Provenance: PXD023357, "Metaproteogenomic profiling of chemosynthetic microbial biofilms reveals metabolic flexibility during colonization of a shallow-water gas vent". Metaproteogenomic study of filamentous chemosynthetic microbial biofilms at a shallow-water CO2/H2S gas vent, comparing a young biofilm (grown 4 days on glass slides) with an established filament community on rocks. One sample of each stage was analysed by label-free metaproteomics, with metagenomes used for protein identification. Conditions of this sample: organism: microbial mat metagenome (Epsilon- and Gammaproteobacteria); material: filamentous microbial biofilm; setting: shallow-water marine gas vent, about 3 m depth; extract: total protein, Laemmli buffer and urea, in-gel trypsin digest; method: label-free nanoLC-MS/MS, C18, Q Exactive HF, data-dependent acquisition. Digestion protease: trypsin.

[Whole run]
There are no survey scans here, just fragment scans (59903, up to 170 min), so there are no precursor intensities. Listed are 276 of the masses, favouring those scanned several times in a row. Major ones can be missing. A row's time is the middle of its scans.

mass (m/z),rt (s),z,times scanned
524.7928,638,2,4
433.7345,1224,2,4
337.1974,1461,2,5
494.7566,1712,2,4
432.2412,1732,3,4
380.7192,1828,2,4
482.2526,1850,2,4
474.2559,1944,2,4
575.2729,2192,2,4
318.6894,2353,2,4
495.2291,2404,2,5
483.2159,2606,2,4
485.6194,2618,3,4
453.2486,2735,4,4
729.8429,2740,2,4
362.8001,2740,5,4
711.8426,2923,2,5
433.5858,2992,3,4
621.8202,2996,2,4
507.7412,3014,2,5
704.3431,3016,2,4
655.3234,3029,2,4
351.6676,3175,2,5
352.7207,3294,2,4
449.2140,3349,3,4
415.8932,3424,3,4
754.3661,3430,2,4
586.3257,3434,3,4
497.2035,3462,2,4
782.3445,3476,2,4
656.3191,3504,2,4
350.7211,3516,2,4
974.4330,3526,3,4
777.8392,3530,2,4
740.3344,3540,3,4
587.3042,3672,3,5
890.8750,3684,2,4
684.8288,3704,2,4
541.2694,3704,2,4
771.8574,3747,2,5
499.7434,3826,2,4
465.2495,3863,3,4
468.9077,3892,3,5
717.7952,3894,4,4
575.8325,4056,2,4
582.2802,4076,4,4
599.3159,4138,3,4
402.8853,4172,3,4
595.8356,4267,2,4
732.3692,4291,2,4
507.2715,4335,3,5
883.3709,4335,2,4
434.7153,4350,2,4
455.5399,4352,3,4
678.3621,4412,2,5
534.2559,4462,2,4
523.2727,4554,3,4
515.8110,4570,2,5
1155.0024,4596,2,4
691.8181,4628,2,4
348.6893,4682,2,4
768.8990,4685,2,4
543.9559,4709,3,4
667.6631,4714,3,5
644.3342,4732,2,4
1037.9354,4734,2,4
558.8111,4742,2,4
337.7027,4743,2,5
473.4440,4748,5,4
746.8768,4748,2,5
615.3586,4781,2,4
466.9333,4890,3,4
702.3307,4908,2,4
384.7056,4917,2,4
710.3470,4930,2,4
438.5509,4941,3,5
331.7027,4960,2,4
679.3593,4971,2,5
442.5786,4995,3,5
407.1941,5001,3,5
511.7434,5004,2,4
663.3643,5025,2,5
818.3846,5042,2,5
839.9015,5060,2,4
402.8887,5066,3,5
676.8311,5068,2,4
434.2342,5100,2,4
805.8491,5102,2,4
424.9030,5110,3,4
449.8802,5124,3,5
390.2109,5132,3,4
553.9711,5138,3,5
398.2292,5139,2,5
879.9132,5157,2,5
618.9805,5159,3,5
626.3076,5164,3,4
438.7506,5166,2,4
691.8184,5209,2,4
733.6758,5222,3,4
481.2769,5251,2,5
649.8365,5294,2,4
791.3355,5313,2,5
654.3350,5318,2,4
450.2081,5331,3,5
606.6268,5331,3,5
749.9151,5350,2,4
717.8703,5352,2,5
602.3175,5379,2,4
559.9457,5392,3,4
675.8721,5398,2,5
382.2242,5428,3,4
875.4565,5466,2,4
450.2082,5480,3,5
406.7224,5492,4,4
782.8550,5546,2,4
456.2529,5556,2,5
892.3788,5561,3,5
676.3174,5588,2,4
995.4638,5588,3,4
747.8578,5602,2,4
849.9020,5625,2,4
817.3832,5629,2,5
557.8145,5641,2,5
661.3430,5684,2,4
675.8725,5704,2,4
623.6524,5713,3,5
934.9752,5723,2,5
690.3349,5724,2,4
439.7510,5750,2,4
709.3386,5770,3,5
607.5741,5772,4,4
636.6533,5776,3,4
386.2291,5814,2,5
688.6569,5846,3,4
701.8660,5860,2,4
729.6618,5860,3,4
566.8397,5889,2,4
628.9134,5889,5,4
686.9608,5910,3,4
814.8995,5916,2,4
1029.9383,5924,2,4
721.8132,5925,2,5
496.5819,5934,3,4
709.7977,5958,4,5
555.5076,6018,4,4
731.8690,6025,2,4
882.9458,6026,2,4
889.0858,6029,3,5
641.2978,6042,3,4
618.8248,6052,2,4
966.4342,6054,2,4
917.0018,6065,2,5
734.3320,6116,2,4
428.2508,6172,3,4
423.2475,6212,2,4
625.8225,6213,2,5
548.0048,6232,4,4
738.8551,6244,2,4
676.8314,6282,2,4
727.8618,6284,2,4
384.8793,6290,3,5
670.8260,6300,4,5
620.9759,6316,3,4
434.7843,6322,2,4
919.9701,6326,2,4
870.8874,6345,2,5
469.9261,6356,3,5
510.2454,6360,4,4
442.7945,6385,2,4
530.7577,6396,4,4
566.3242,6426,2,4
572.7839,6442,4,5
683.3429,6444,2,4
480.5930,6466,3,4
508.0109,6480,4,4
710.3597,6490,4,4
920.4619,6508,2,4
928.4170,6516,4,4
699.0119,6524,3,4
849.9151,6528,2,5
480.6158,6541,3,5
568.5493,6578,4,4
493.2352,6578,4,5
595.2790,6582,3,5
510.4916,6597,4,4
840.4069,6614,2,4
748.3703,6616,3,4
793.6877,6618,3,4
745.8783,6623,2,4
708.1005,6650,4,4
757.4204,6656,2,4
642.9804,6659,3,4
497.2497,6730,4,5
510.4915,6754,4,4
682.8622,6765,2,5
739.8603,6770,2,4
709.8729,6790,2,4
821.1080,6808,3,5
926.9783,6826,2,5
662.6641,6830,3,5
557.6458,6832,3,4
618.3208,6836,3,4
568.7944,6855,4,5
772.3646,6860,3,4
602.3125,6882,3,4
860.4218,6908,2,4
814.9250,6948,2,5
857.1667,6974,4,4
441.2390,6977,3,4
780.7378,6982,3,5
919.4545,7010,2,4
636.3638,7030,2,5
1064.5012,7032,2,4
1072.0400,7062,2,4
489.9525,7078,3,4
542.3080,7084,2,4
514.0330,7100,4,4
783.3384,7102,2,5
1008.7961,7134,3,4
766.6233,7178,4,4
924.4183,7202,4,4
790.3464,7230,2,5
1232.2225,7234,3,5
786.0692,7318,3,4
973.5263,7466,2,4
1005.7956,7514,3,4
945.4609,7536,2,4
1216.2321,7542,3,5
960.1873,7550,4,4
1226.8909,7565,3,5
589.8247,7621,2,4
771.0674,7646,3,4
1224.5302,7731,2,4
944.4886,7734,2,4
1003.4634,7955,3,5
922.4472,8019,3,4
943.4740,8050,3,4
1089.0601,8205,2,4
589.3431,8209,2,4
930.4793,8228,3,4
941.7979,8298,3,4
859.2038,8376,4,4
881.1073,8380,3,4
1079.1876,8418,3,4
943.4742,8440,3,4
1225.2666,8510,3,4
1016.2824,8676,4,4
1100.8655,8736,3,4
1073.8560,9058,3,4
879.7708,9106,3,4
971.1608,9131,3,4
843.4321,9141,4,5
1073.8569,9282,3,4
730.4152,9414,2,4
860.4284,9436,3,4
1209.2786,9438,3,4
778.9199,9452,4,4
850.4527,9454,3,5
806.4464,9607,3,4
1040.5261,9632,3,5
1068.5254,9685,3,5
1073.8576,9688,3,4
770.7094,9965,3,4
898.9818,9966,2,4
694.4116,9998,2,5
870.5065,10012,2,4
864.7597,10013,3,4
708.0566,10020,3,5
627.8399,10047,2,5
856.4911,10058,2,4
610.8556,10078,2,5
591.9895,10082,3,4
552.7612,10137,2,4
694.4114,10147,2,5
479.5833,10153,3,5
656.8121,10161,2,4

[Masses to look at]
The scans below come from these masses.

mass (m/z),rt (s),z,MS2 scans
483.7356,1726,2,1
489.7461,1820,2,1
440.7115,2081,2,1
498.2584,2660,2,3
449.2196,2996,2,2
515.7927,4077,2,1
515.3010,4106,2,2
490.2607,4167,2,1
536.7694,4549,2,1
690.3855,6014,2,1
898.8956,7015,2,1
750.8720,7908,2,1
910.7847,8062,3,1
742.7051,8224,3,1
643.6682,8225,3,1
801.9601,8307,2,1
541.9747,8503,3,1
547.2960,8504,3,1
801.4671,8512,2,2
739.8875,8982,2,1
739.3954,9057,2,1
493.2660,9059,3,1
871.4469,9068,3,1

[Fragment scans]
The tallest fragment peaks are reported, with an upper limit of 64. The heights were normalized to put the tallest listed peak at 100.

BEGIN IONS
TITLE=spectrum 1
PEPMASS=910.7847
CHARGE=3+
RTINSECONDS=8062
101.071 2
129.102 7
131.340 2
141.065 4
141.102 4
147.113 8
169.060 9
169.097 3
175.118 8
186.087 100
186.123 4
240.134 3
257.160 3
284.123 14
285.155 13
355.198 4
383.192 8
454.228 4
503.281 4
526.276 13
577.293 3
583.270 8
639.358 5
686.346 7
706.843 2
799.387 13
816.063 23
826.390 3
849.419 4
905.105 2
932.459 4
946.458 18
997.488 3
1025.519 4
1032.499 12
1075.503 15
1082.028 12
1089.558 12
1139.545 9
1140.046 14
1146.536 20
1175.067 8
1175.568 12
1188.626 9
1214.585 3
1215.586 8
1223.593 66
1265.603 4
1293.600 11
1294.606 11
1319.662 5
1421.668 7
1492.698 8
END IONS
Labelled peaks: 175.12 -> y1, 526.28 -> y4, 639.36 -> y5, 799.39 -> y6, 946.46 -> y7, 1075.50 -> y8, 1146.54 -> y9, 1293.60 -> y10, 1421.67 -> y11, 1492.70 -> y12, 932.46 -> y15(2+), 1032.50 -> y17(2+), 1082.03 -> y18(2+), 1139.55 -> y19(2+), 1175.07 -> y20(2+), 1223.59 -> y21(2+), 816.06 -> y21(3+), 186.09 -> b2, 285.16 -> b3, 1214.59 -> y21-18(2+), 169.06 -> b2-17, 257.16 -> a3, 905.11 -> precursor-17(3+), 141.10 -> PA-28 internal, 169.10 -> PA internal, 284.12 -> PAD internal, 383.19 -> VPAD internal, 454.23 -> PADVA internal, 583.27 -> PADVAE internal, 101.07 -> Q immonium, 1140.05 -> y19(2+) M+1, 1175.57 -> y20(2+) M+1, 1294.61 -> y10 M+1
Plausible peptides:
* ANVPADVAEKDKAQFAEFC(cam)IGFFR | near certain, 99%

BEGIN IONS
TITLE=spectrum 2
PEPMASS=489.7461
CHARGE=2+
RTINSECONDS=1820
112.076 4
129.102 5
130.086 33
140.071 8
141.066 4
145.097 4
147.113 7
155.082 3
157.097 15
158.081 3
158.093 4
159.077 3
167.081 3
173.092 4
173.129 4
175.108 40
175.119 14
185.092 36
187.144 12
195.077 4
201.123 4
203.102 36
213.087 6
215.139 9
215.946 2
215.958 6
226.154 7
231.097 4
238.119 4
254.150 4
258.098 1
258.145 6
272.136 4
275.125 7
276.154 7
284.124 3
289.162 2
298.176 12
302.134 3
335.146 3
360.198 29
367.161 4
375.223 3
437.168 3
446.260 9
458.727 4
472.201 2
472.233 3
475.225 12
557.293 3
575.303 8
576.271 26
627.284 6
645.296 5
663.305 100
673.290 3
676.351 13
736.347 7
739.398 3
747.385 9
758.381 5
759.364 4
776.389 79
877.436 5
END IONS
Labelled peaks: 175.12 -> y1, 289.16 -> y2, 360.20 -> y3, 475.23 -> y4, 238.12 -> y4(2+), 576.27 -> y5, 663.31 -> y6, 776.39 -> y7, 877.44 -> y8, 203.10 -> b2, 158.09 -> y1-17, 272.14 -> y2-17, 645.30 -> y6-18, 758.38 -> y7-18, 759.36 -> y7-17, 185.09 -> b2-18, 298.18 -> b3-18, 175.11 -> a2, 173.13 -> LS-28 internal, 187.14 -> TL-28 internal, 201.12 -> LS internal, 215.14 -> TL internal
Plausible peptides:
* TTLSTDANR | near certain, 99%

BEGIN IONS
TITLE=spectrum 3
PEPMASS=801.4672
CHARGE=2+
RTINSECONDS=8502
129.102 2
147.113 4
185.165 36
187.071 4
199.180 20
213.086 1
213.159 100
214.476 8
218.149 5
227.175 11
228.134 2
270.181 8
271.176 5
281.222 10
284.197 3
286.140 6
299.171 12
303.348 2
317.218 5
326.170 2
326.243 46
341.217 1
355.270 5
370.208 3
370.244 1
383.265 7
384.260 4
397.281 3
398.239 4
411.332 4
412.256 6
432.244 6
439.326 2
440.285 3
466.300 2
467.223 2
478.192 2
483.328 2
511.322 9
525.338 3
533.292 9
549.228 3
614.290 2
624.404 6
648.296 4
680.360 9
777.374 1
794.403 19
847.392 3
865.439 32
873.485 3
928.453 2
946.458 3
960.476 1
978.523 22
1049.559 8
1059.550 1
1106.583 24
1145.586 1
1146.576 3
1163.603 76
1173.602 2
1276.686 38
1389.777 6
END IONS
Labelled peaks: 147.11 -> y1, 218.15 -> y2, 317.22 -> y3, 432.24 -> y4, 533.29 -> y5, 680.36 -> y6, 794.40 -> y7, 865.44 -> y8, 978.52 -> y9, 1049.56 -> y10, 1106.58 -> y11, 1163.60 -> y12, 1276.69 -> y13, 1389.78 -> y14, 213.16 -> b2, 326.24 -> b3, 439.33 -> b4, 624.40 -> b7, 129.10 -> y1-18, 777.37 -> y7-17, 1145.59 -> y12-18, 1146.58 -> y12-17, 185.17 -> a2, 411.33 -> a4, 199.18 -> LI-28 internal, 227.18 -> LI internal, 228.13 -> IGG internal, 284.20 -> IIG internal, 286.14 -> DVA internal, 299.17 -> IAN internal, 341.22 -> IIGG internal, 370.21 -> AIAN internal, 397.28 -> LIIG internal, 478.19 -> NFTD internal
Plausible peptides:
* VLIIGGAIANFTDVAK | near certain, 99%

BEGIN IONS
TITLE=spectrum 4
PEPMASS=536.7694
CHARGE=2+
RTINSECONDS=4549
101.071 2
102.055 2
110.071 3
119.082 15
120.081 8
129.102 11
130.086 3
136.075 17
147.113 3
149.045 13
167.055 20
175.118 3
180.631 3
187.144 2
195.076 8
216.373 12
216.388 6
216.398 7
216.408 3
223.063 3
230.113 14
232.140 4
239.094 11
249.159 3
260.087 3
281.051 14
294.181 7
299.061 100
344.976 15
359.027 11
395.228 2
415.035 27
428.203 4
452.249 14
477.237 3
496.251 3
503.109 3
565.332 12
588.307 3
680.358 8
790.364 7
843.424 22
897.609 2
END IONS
Labelled peaks: 147.11 -> y1, 294.18 -> y2, 395.23 -> y3, 452.25 -> y4, 565.33 -> y5, 680.36 -> y6, 843.42 -> y7, 230.11 -> b2, 129.10 -> y1-18, 130.09 -> y1-17, 477.24 -> y8-18(2+), 101.07 -> Q immonium, 120.08 -> F immonium, 136.08 -> Y immonium
Plausible peptides:
* TQYDIGTFK | near certain, 99%

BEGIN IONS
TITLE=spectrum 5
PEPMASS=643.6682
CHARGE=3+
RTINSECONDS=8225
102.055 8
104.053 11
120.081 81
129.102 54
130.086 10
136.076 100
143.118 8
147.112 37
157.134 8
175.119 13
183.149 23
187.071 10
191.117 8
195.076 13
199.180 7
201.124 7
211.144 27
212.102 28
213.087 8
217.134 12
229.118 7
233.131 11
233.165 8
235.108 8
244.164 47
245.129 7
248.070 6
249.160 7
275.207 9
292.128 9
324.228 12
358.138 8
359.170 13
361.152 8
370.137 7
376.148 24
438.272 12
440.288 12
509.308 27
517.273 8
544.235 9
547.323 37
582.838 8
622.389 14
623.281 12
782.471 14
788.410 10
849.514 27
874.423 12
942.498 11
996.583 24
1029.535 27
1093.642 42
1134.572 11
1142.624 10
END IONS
Labelled peaks: 147.11 -> y1, 275.21 -> y2, 438.27 -> y3, 509.31 -> y4, 622.39 -> y5, 849.51 -> y7, 996.58 -> y8, 1093.64 -> y9, 547.32 -> y9(2+), 582.84 -> y10(2+), 212.10 -> b2, 129.10 -> y1-18, 130.09 -> y1-17, 195.08 -> b2-17, 213.09 -> PD internal, 217.13 -> PF-28 internal, 235.11 -> AY internal, 245.13 -> PF internal, 292.13 -> GAY internal, 359.17 -> PFN internal, 120.08 -> F immonium, 136.08 -> Y immonium
Plausible peptides:
* NPDFGAYAPFNLLAYKK | near certain, 99%

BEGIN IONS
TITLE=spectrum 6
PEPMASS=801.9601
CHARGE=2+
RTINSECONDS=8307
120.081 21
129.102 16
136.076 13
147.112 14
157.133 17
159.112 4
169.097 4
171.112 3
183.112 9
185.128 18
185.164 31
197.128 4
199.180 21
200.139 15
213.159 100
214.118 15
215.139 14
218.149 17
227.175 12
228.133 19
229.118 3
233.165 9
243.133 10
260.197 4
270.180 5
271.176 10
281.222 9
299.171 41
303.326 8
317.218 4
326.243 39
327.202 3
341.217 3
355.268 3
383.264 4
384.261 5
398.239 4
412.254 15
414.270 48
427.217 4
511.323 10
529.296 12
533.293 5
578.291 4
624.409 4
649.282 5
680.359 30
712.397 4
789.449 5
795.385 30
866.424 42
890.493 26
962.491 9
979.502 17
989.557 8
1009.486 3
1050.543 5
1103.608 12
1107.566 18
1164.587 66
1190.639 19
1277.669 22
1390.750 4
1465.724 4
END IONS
Compared with scan 3, this peptide measures about 0.99 Da heavier. Recurring here: scan 3's b2, b3, b7, y1, y2, y3, y5 and y6. Shifted by that mass: that scan's y7 to 795.39, y8 to 866.42, y9 to 979.50, y10 to 1050.54, y11 to 1107.57.
Labelled peaks: 147.11 -> y1, 218.15 -> y2, 317.22 -> y3, 533.29 -> y5, 680.36 -> y6, 795.39 -> y7, 866.42 -> y8, 979.50 -> y9, 1050.54 -> y10, 1107.57 -> y11, 1164.59 -> y12, 1277.67 -> y13, 1390.75 -> y14, 213.16 -> b2, 326.24 -> b3, 624.41 -> b7, 129.10 -> y1-18, 200.14 -> y2-18, 185.16 -> a2, 157.13 -> AI-28 internal, 171.11 -> IG internal, 185.13 -> AI internal, 199.18 -> LI-28 internal, 227.18 -> LI internal, 228.13 -> IGG internal, 299.17 -> IGGA internal, 341.22 -> IIGG internal, 120.08 -> F immonium
Plausible peptides:
* VLIIGGAIAN(deam)FTDVAK | near certain, 99%

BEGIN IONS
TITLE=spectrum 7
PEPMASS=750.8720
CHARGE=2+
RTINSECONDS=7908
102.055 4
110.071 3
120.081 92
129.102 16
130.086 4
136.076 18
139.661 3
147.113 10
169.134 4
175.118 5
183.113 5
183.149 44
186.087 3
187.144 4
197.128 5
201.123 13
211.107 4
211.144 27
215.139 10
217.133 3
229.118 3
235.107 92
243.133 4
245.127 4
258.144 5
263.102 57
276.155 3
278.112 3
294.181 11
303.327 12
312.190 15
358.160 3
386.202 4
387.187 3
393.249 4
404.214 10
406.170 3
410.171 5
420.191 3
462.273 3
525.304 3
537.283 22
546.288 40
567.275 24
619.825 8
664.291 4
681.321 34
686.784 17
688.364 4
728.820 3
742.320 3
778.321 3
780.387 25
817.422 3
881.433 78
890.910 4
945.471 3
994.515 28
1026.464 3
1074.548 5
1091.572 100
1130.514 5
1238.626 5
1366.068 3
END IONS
Labelled peaks: 147.11 -> y1, 276.16 -> y2, 404.21 -> y3, 567.28 -> y4, 681.32 -> y5, 780.39 -> y6, 881.43 -> y7, 994.52 -> y8, 1091.57 -> y9, 546.29 -> y9(2+), 1238.63 -> y10, 619.83 -> y10(2+), 263.10 -> b2, 410.17 -> b3, 129.10 -> y1-18, 130.09 -> y1-17, 258.14 -> y2-18, 386.20 -> y3-18, 387.19 -> y3-17, 664.29 -> y5-17, 1074.55 -> y9-17, 537.28 -> y9-18(2+), 235.11 -> a2, 183.11 -> TV-18 internal, 183.15 -> PL-28 internal, 187.14 -> LT-28 internal, 197.13 -> LT-18 internal, 201.12 -> TV internal, 211.14 -> PL internal, 215.14 -> LT internal, 217.13 -> FP-28 internal, 245.13 -> FP internal, 278.11 -> NY internal, 294.18 -> PLT-18 internal, 312.19 -> PLT internal, 406.17 -> NYQ internal, 525.30 -> PLTVN internal, 688.36 -> PLTVNY internal, 102.06 -> E immonium, 120.08 -> F immonium, 136.08 -> Y immonium
Plausible peptides:
* DFFPLTVNYQEK | near certain, 99%

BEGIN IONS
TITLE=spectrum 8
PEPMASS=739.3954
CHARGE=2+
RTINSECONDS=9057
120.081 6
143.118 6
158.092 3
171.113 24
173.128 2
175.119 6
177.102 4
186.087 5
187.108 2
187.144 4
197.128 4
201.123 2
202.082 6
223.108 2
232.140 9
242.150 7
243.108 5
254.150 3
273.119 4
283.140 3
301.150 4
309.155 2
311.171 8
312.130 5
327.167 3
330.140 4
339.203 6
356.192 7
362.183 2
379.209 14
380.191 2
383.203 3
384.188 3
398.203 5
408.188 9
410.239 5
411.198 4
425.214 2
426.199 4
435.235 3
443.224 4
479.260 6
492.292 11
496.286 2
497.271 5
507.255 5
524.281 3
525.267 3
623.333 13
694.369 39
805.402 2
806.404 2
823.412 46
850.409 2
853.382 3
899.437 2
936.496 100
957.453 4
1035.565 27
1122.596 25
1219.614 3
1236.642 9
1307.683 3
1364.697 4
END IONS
Labelled peaks: 175.12 -> y1, 232.14 -> y2, 379.21 -> y3, 492.29 -> y4, 623.33 -> y5, 694.37 -> y6, 823.41 -> y7, 936.50 -> y8, 1035.57 -> y9, 1122.60 -> y10, 1236.64 -> y11, 1307.68 -> y12, 1364.70 -> y13, 171.11 -> b2, 242.15 -> b3, 356.19 -> b4, 443.22 -> b5, 158.09 -> y1-17, 362.18 -> y3-17, 805.40 -> y7-18, 1219.61 -> y11-17, 425.21 -> b5-18, 426.20 -> b5-17, 524.28 -> b6-18, 525.27 -> b6-17, 143.12 -> a2, 186.09 -> AN internal, 187.11 -> SV internal, 202.08 -> NS internal, 243.11 -> GAN internal, 273.12 -> ANS internal, 283.14 -> NSV-18 internal, 301.15 -> NSV internal, 330.14 -> GANS internal, 120.08 -> F immonium, 806.40 -> y7-18 M+1
Plausible peptides:
* LGANSVLEAMLFGR | near certain, 99%

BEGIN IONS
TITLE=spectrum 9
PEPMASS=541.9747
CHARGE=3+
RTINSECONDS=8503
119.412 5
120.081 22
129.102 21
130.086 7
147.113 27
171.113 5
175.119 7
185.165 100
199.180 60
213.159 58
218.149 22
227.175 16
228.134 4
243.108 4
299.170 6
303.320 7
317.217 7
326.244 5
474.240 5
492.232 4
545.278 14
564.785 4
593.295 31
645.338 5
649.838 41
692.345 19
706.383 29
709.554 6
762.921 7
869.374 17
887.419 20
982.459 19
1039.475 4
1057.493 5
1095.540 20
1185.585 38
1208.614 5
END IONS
Compared with scan 3, this peptide measures about 21.98 Da heavier. Shared peaks include that scan's b2, b3, y1, y2 and y3. Shifted by that mass: that scan's y8 to 887.42, y12 to 1185.59.
Labelled peaks: 147.11 -> y1, 218.15 -> y2, 317.22 -> y3, 887.42 -> y8, 564.79 -> y11(2+), 1185.59 -> y12, 593.30 -> y12(2+), 649.84 -> y13(2+), 706.38 -> y14(2+), 762.92 -> y15(2+), 213.16 -> b2, 326.24 -> b3, 129.10 -> y1-18, 130.09 -> y1-17, 185.17 -> a2, 171.11 -> IG internal, 199.18 -> LI-28 internal, 227.18 -> LI internal, 228.13 -> IGG internal, 299.17 -> IAN internal, 120.08 -> F immonium
Plausible peptides:
* VLIIGGAIANFTDVAK with a sodium ion in place of a proton (+21.982 Da); the site is not settled | very likely, 90%

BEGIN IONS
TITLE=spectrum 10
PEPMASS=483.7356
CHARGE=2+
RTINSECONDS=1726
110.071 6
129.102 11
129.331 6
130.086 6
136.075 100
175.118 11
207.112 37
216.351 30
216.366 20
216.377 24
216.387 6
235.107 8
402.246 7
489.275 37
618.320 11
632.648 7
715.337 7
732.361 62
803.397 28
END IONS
Labelled peaks: 175.12 -> y1, 402.25 -> y4, 489.28 -> y5, 618.32 -> y6, 732.36 -> y7, 803.40 -> y8, 235.11 -> b2, 715.34 -> y7-17, 207.11 -> a2, 136.08 -> Y immonium
Plausible peptides:
* YANESGVAR | near certain, 99%

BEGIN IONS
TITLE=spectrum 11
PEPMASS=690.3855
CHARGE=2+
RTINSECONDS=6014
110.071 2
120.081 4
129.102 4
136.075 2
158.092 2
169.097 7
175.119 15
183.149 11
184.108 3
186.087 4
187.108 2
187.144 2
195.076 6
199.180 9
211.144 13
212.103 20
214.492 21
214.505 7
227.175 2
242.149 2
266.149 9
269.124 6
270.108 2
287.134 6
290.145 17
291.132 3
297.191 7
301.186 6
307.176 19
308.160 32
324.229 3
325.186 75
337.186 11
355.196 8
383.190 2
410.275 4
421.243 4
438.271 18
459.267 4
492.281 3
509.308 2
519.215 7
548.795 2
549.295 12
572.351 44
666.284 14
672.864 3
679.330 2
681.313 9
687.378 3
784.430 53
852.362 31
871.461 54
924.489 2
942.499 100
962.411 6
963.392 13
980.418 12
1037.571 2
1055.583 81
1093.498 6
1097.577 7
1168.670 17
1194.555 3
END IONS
Labelled peaks: 175.12 -> y1, 459.27 -> y5, 572.35 -> y6, 687.38 -> y7, 784.43 -> y8, 871.46 -> y9, 942.50 -> y10, 1055.58 -> y11, 1168.67 -> y12, 212.10 -> b2, 325.19 -> b3, 438.27 -> b4, 509.31 -> b5, 158.09 -> y1-17, 924.49 -> y10-18, 1037.57 -> y11-18, 195.08 -> b2-17, 307.18 -> b3-18, 308.16 -> b3-17, 421.24 -> b4-17, 492.28 -> b5-17, 184.11 -> a2, 297.19 -> a3, 410.28 -> a4, 183.15 -> PI-28 internal, 199.18 -> II-28 internal, 211.14 -> PI internal, 227.18 -> II internal, 324.23 -> PII internal, 383.19 -> PDIG internal
Plausible peptides:
* NPIIASPDIGGVAR | near certain, 99%
Likely interfering peptide: QGTIQWFNDDR/2 at m/z 690.32, with 186.09 -> b2, 287.13 -> b3, 290.15 -> y2, 519.22 -> y4, 666.28 -> y5, 852.36 -> y6, 980.42 -> y7, 1093.50 -> y8, 1194.56 -> y9

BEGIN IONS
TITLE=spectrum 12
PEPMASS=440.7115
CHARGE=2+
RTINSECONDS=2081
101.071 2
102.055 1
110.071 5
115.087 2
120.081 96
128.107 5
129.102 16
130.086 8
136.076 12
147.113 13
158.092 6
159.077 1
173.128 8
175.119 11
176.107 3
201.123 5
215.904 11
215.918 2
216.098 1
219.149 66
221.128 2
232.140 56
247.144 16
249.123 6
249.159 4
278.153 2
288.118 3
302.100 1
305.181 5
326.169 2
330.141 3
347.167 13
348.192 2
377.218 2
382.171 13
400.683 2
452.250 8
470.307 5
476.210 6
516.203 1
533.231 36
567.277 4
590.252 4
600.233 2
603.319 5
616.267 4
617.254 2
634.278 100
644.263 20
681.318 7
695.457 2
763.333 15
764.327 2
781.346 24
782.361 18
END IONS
Labelled peaks: 175.12 -> y1, 232.14 -> y2, 347.17 -> y3, 476.21 -> y4, 533.23 -> y5, 634.28 -> y6, 781.35 -> y7, 247.14 -> b2, 348.19 -> b3, 158.09 -> y1-17, 330.14 -> y3-17, 516.20 -> y5-17, 616.27 -> y6-18, 617.25 -> y6-17, 763.33 -> y7-18, 764.33 -> y7-17, 382.17 -> y7-18(2+), 219.15 -> a2, 159.08 -> TG internal, 221.13 -> FT-28 internal, 249.12 -> FT internal, 288.12 -> TGE internal, 302.10 -> GED internal, 102.06 -> E immonium, 120.08 -> F immonium
Plausible peptides:
* VFTGEDGR | near certain, 99%

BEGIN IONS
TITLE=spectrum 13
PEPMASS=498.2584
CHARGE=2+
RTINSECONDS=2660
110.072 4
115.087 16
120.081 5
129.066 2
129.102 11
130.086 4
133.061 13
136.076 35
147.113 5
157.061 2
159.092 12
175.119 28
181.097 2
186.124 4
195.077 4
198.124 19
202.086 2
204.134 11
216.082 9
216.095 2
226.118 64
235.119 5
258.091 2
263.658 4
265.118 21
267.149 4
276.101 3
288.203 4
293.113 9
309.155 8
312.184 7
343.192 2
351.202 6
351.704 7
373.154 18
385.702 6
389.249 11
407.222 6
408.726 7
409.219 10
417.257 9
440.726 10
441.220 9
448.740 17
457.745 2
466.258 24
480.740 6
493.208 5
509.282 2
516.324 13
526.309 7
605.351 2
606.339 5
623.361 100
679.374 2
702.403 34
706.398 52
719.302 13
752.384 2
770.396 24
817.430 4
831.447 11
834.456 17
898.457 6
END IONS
Labelled peaks: 175.12 -> y1, 288.20 -> y2, 389.25 -> y3, 526.31 -> y4, 263.66 -> y4(2+), 623.36 -> y5, 312.18 -> y5(2+), 770.40 -> y6, 385.70 -> y6(2+), 898.46 -> y7, 226.12 -> b2, 373.15 -> b3, 509.28 -> y4-17, 605.35 -> y5-18, 606.34 -> y5-17, 706.40 -> y6-64, 752.38 -> y6-18, 834.46 -> y7-64, 440.73 -> y7-18(2+), 441.22 -> y7-17(2+), 309.16 -> b3-64, 198.12 -> a2, 466.26 -> precursor-64(2+), 235.12 -> PH internal, 276.10 -> QM(ox) internal, 110.07 -> H immonium
Plausible peptides:
* PQM(ox)PHTLR | near certain, 99%

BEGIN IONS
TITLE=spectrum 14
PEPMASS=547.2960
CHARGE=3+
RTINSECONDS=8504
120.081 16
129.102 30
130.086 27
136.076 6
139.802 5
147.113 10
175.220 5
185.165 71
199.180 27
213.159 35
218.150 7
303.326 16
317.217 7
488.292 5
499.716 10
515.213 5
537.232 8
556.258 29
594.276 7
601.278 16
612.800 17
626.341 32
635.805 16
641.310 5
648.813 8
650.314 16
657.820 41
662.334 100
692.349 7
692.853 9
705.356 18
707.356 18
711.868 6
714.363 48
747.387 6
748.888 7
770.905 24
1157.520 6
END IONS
Labelled peaks: 147.11 -> y1, 218.15 -> y2, 317.22 -> y3, 601.28 -> y12(2+), 657.82 -> y13(2+), 714.36 -> y14(2+), 770.91 -> y15(2+), 213.16 -> b2, 129.10 -> y1-18, 130.09 -> y1-17, 648.81 -> y13-18(2+), 705.36 -> y14-18(2+), 185.17 -> a2, 120.08 -> F immonium
Plausible peptides:
* VLIIGGAIANFTDVAK and a calcium ion in place of two protons (+37.947 Da), position not fixed by the fragments | toss-up, 40%

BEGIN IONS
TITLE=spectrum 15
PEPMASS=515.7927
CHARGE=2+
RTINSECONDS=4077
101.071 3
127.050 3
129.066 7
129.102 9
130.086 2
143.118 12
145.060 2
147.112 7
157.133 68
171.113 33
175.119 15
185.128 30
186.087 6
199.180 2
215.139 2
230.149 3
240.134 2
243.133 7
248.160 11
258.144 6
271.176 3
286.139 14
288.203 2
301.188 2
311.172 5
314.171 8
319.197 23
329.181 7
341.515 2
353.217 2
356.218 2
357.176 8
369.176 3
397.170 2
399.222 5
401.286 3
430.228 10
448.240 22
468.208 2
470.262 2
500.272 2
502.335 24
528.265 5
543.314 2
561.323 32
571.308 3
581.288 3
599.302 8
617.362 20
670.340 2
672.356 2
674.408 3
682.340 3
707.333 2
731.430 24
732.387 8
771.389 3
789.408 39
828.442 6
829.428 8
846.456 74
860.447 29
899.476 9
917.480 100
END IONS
Labelled peaks: 147.11 -> y1, 248.16 -> y2, 319.20 -> y3, 448.24 -> y4, 561.32 -> y5, 674.41 -> y6, 731.43 -> y7, 846.46 -> y8, 185.13 -> b2, 357.18 -> b4, 470.26 -> b5, 129.10 -> y1-18, 130.09 -> y1-17, 230.15 -> y2-18, 301.19 -> y3-18, 430.23 -> y4-18, 543.31 -> y5-18, 828.44 -> y8-18, 829.43 -> y8-17, 899.48 -> y9-18, 157.13 -> a2, 329.18 -> a4, 143.12 -> GI-28 internal, 171.11 -> GI internal, 215.14 -> IE-28 internal, 243.13 -> IE internal, 286.14 -> N(deam)GI internal, 314.17 -> IEA internal, 356.22 -> IIE internal, 399.22 -> N(deam)GII internal
Plausible peptides:
* IAN(deam)GIIEATK | toss-up, 50%
* IAN(deam)GILEATK | toss-up, 50%
These differ only by I and L, which have the same mass.

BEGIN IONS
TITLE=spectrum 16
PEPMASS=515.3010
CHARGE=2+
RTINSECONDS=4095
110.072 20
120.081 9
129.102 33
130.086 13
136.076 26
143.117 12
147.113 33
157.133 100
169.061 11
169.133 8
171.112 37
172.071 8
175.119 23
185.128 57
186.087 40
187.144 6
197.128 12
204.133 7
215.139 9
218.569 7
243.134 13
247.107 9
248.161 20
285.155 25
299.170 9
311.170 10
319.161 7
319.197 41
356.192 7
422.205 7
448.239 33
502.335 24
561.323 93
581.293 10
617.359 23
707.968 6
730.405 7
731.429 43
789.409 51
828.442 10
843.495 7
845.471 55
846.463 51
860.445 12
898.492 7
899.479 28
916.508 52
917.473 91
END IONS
Labelled peaks: 147.11 -> y1, 248.16 -> y2, 319.20 -> y3, 448.24 -> y4, 561.32 -> y5, 731.43 -> y7, 845.47 -> y8, 916.51 -> y9, 185.13 -> b2, 299.17 -> b3, 356.19 -> b4, 129.10 -> y1-18, 130.09 -> y1-17, 828.44 -> y8-17, 898.49 -> y9-18, 899.48 -> y9-17, 157.13 -> a2, 143.12 -> GI-28 internal, 171.11 -> GI internal, 172.07 -> NG internal, 186.09 -> AN internal, 215.14 -> IE-28 internal, 243.13 -> IE internal, 285.16 -> NGI internal
Plausible peptides:
* IANGIIEATK | toss-up, 50%
* IANGILEATK | toss-up, 50%
These differ only by I and L, which have the same mass.

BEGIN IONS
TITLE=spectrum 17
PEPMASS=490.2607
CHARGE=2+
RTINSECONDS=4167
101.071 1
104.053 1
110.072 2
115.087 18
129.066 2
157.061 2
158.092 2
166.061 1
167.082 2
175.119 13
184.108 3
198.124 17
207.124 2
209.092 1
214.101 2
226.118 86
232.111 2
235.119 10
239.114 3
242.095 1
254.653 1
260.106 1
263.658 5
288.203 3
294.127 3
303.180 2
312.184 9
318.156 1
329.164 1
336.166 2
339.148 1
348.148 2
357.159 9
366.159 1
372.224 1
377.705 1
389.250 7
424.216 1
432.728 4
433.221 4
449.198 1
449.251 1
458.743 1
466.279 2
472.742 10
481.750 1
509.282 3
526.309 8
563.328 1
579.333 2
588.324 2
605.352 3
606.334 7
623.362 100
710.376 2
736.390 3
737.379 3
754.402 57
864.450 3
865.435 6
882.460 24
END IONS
Compared with scan 13, this peptide measures about 16.00 Da lighter. Shared peaks include scan 13's b2, y1, y2, y3, y4, y4(2+), y5 and y5(2+). Shifted by that mass, divided by the ion's charge: scan 13's b3 to 357.16, y6 to 754.40, y6(2+) to 377.71, y7 to 882.46.
Labelled peaks: 175.12 -> y1, 288.20 -> y2, 389.25 -> y3, 526.31 -> y4, 263.66 -> y4(2+), 623.36 -> y5, 312.18 -> y5(2+), 754.40 -> y6, 377.71 -> y6(2+), 882.46 -> y7, 226.12 -> b2, 357.16 -> b3, 158.09 -> y1-17, 372.22 -> y3-17, 509.28 -> y4-17, 254.65 -> y4-18(2+), 605.35 -> y5-18, 606.33 -> y5-17, 303.18 -> y5-18(2+), 736.39 -> y6-18, 737.38 -> y6-17, 864.45 -> y7-18, 865.44 -> y7-17, 432.73 -> y7-18(2+), 433.22 -> y7-17(2+), 209.09 -> b2-17, 339.15 -> b3-18, 198.12 -> a2, 329.16 -> a3, 481.75 -> precursor-17(2+), 207.12 -> PH-28 internal, 232.11 -> QM-28 internal, 235.12 -> PH internal, 239.11 -> HT internal, 260.11 -> QM internal, 318.16 -> PHT-18 internal, 336.17 -> PHT internal, 366.16 -> MPH internal, 449.25 -> PHTL internal, 101.07 -> Q immonium, 104.05 -> M immonium, 110.07 -> H immonium
Plausible peptides:
* PQMPHTLR | near certain, 99%

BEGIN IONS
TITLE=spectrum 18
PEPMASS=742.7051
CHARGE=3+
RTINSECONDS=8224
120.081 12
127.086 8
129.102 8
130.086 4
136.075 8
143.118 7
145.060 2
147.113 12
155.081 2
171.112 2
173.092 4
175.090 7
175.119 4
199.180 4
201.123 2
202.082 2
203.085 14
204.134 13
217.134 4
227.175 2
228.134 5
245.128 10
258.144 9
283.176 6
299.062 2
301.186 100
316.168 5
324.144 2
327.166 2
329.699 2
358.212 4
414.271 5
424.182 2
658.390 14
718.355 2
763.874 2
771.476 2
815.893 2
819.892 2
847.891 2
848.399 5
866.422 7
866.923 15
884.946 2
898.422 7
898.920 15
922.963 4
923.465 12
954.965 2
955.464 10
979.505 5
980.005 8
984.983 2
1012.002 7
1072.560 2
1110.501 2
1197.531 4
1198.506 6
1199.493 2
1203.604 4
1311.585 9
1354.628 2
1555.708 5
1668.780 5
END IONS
Labelled peaks: 147.11 -> y1, 204.13 -> y2, 301.19 -> y3, 414.27 -> y4, 658.39 -> y6, 329.70 -> y6(2+), 771.48 -> y7, 1072.56 -> y10, 1203.60 -> y11, 763.87 -> y13(2+), 984.98 -> y17(2+), 145.06 -> b2, 258.14 -> b3, 129.10 -> y1-18, 130.09 -> y1-17, 283.18 -> y3-18, 127.09 -> PG-28 internal, 143.12 -> GI-28 internal, 155.08 -> PG internal, 171.11 -> GI internal, 201.12 -> SL internal, 202.08 -> NS internal, 217.13 -> PF-28 internal, 228.13 -> IN internal, 245.13 -> PF internal, 324.14 -> WH internal, 358.21 -> IPF internal, 120.08 -> F immonium
Plausible peptides:
* SGINSLQWHMGEDIPFIPGK | near certain, 99%

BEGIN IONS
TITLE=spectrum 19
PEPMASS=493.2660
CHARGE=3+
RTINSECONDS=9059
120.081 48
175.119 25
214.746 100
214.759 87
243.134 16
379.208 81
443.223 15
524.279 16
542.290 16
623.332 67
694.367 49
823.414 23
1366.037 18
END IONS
The same neutral mass as scan 8, at another charge and at about the same time. Recurring here: scan 8's b5, y1, y3, y5, y6 and y7.
Labelled peaks: 175.12 -> y1, 379.21 -> y3, 623.33 -> y5, 694.37 -> y6, 823.41 -> y7, 443.22 -> b5, 542.29 -> b6, 524.28 -> b6-18, 243.13 -> LE internal, 120.08 -> F immonium
Plausible peptides:
* LGANSVLEAMLFGR | near certain, 99%

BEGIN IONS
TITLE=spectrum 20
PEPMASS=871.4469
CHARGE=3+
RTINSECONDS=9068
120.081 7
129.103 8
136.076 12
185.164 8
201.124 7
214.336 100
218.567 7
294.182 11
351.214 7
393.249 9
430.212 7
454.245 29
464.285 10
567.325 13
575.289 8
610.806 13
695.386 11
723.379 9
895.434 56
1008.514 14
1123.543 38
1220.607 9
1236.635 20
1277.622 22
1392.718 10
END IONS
Labelled peaks: 294.18 -> y2, 393.25 -> y3, 464.29 -> y4, 723.38 -> y7, 895.43 -> y9, 1008.51 -> y10, 1123.54 -> y11, 1236.64 -> y12, 1392.72 -> y14, 454.25 -> b4, 567.33 -> b5, 695.39 -> b6, 1220.61 -> b12, 1277.62 -> b13, 129.10 -> y1-18, 120.08 -> F immonium
Plausible peptides:
* APWVIQGPGENAGVIDIGDGMAAVFK | near certain, 99%

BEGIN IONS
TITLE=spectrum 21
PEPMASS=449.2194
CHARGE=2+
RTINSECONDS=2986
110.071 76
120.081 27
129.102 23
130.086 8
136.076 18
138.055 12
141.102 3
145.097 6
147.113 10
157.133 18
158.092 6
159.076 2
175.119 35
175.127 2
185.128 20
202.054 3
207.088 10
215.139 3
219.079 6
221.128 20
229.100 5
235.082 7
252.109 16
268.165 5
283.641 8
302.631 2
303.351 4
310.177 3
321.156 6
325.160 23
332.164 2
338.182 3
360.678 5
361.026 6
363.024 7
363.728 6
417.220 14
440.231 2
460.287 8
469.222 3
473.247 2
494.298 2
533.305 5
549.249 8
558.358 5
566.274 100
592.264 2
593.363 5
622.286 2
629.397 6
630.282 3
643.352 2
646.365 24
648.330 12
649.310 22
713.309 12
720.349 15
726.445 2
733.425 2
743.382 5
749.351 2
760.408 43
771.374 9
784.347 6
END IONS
Labelled peaks: 175.12 -> y1, 338.18 -> y2, 469.22 -> y3, 566.27 -> y4, 283.64 -> y4(2+), 713.31 -> y5, 784.35 -> y6, 185.13 -> b2, 332.16 -> b3, 158.09 -> y1-17, 321.16 -> y2-17, 549.25 -> y4-17, 649.31 -> y5-64, 720.35 -> y6-64, 268.17 -> b3-64, 157.13 -> a2, 417.22 -> precursor-64(2+), 136.08 -> Y immonium
Plausible peptides:
* LAM(ox)PMYR | very likely, 95%

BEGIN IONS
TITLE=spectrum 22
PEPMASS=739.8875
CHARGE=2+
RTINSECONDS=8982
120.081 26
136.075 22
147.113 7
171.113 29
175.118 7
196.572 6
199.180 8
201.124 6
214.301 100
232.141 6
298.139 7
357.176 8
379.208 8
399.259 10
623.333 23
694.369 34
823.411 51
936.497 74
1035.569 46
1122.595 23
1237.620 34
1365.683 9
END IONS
Compared with scan 8, this peptide measures about 0.98 Da heavier. Recurring here: that scan's y2, y3, y5, y6, y7, y8, y9 and y10. Moved by the same mass: that scan's b4 to 357.18, y11 to 1237.62, y13 to 1365.68.
Labelled peaks: 175.12 -> y1, 232.14 -> y2, 379.21 -> y3, 623.33 -> y5, 694.37 -> y6, 823.41 -> y7, 936.50 -> y8, 1035.57 -> y9, 1122.60 -> y10, 1237.62 -> y11, 1365.68 -> y13, 171.11 -> b2, 357.18 -> b4, 120.08 -> F immonium
Plausible peptides:
* LGAN(deam)SVLEAMLFGR | near certain, 99%

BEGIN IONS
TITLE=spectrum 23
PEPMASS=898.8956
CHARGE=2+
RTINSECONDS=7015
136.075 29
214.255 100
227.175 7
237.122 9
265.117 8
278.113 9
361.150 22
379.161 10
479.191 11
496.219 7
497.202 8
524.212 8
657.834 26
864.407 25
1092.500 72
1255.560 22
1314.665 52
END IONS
Labelled peaks: 864.41 -> y8, 1092.50 -> y10, 1255.56 -> y11, 278.11 -> b3, 379.16 -> b4, 361.15 -> b4-18, 524.21 -> b5-18, 237.12 -> YT-28 internal, 265.12 -> YT internal, 136.08 -> Y immonium
Plausible peptides:
* GGYTYYPMGPDEFTAK | very likely, 90%

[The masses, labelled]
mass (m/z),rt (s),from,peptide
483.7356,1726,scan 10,YANESGVAR
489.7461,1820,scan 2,TTLSTDANR
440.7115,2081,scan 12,VFTGEDGR
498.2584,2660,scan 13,PQM(ox)PHTLR
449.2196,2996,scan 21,LAM(ox)PMYR
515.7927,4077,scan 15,IAN(deam)GIIEATK (I or L uncertain)
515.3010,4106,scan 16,IANGIIEATK (I or L uncertain)
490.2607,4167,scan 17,PQMPHTLR
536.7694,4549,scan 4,TQYDIGTFK
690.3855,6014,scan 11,NPIIASPDIGGVAR
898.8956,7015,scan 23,GGYTYYPMGPDEFTAK
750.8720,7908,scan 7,DFFPLTVNYQEK
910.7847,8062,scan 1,ANVPADVAEKDKAQFAEFC(cam)IGFFR
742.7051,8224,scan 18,SGINSLQWHMGEDIPFIPGK
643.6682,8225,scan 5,NPDFGAYAPFNLLAYKK
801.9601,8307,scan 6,VLIIGGAIAN(deam)FTDVAK
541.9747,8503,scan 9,VLIIGGAIANFTDVAK with a sodium ion in place of a proton (+21.982 Da); the site is not settled
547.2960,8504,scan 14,"VLIIGGAIANFTDVAK plus a calcium ion in place of two protons (+37.947 Da), site not determined (only a guess)"
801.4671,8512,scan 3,VLIIGGAIANFTDVAK
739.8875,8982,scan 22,LGAN(deam)SVLEAMLFGR
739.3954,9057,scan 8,LGANSVLEAMLFGR
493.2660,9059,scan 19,LGANSVLEAMLFGR
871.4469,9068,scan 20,APWVIQGPGENAGVIDIGDGMAAVFK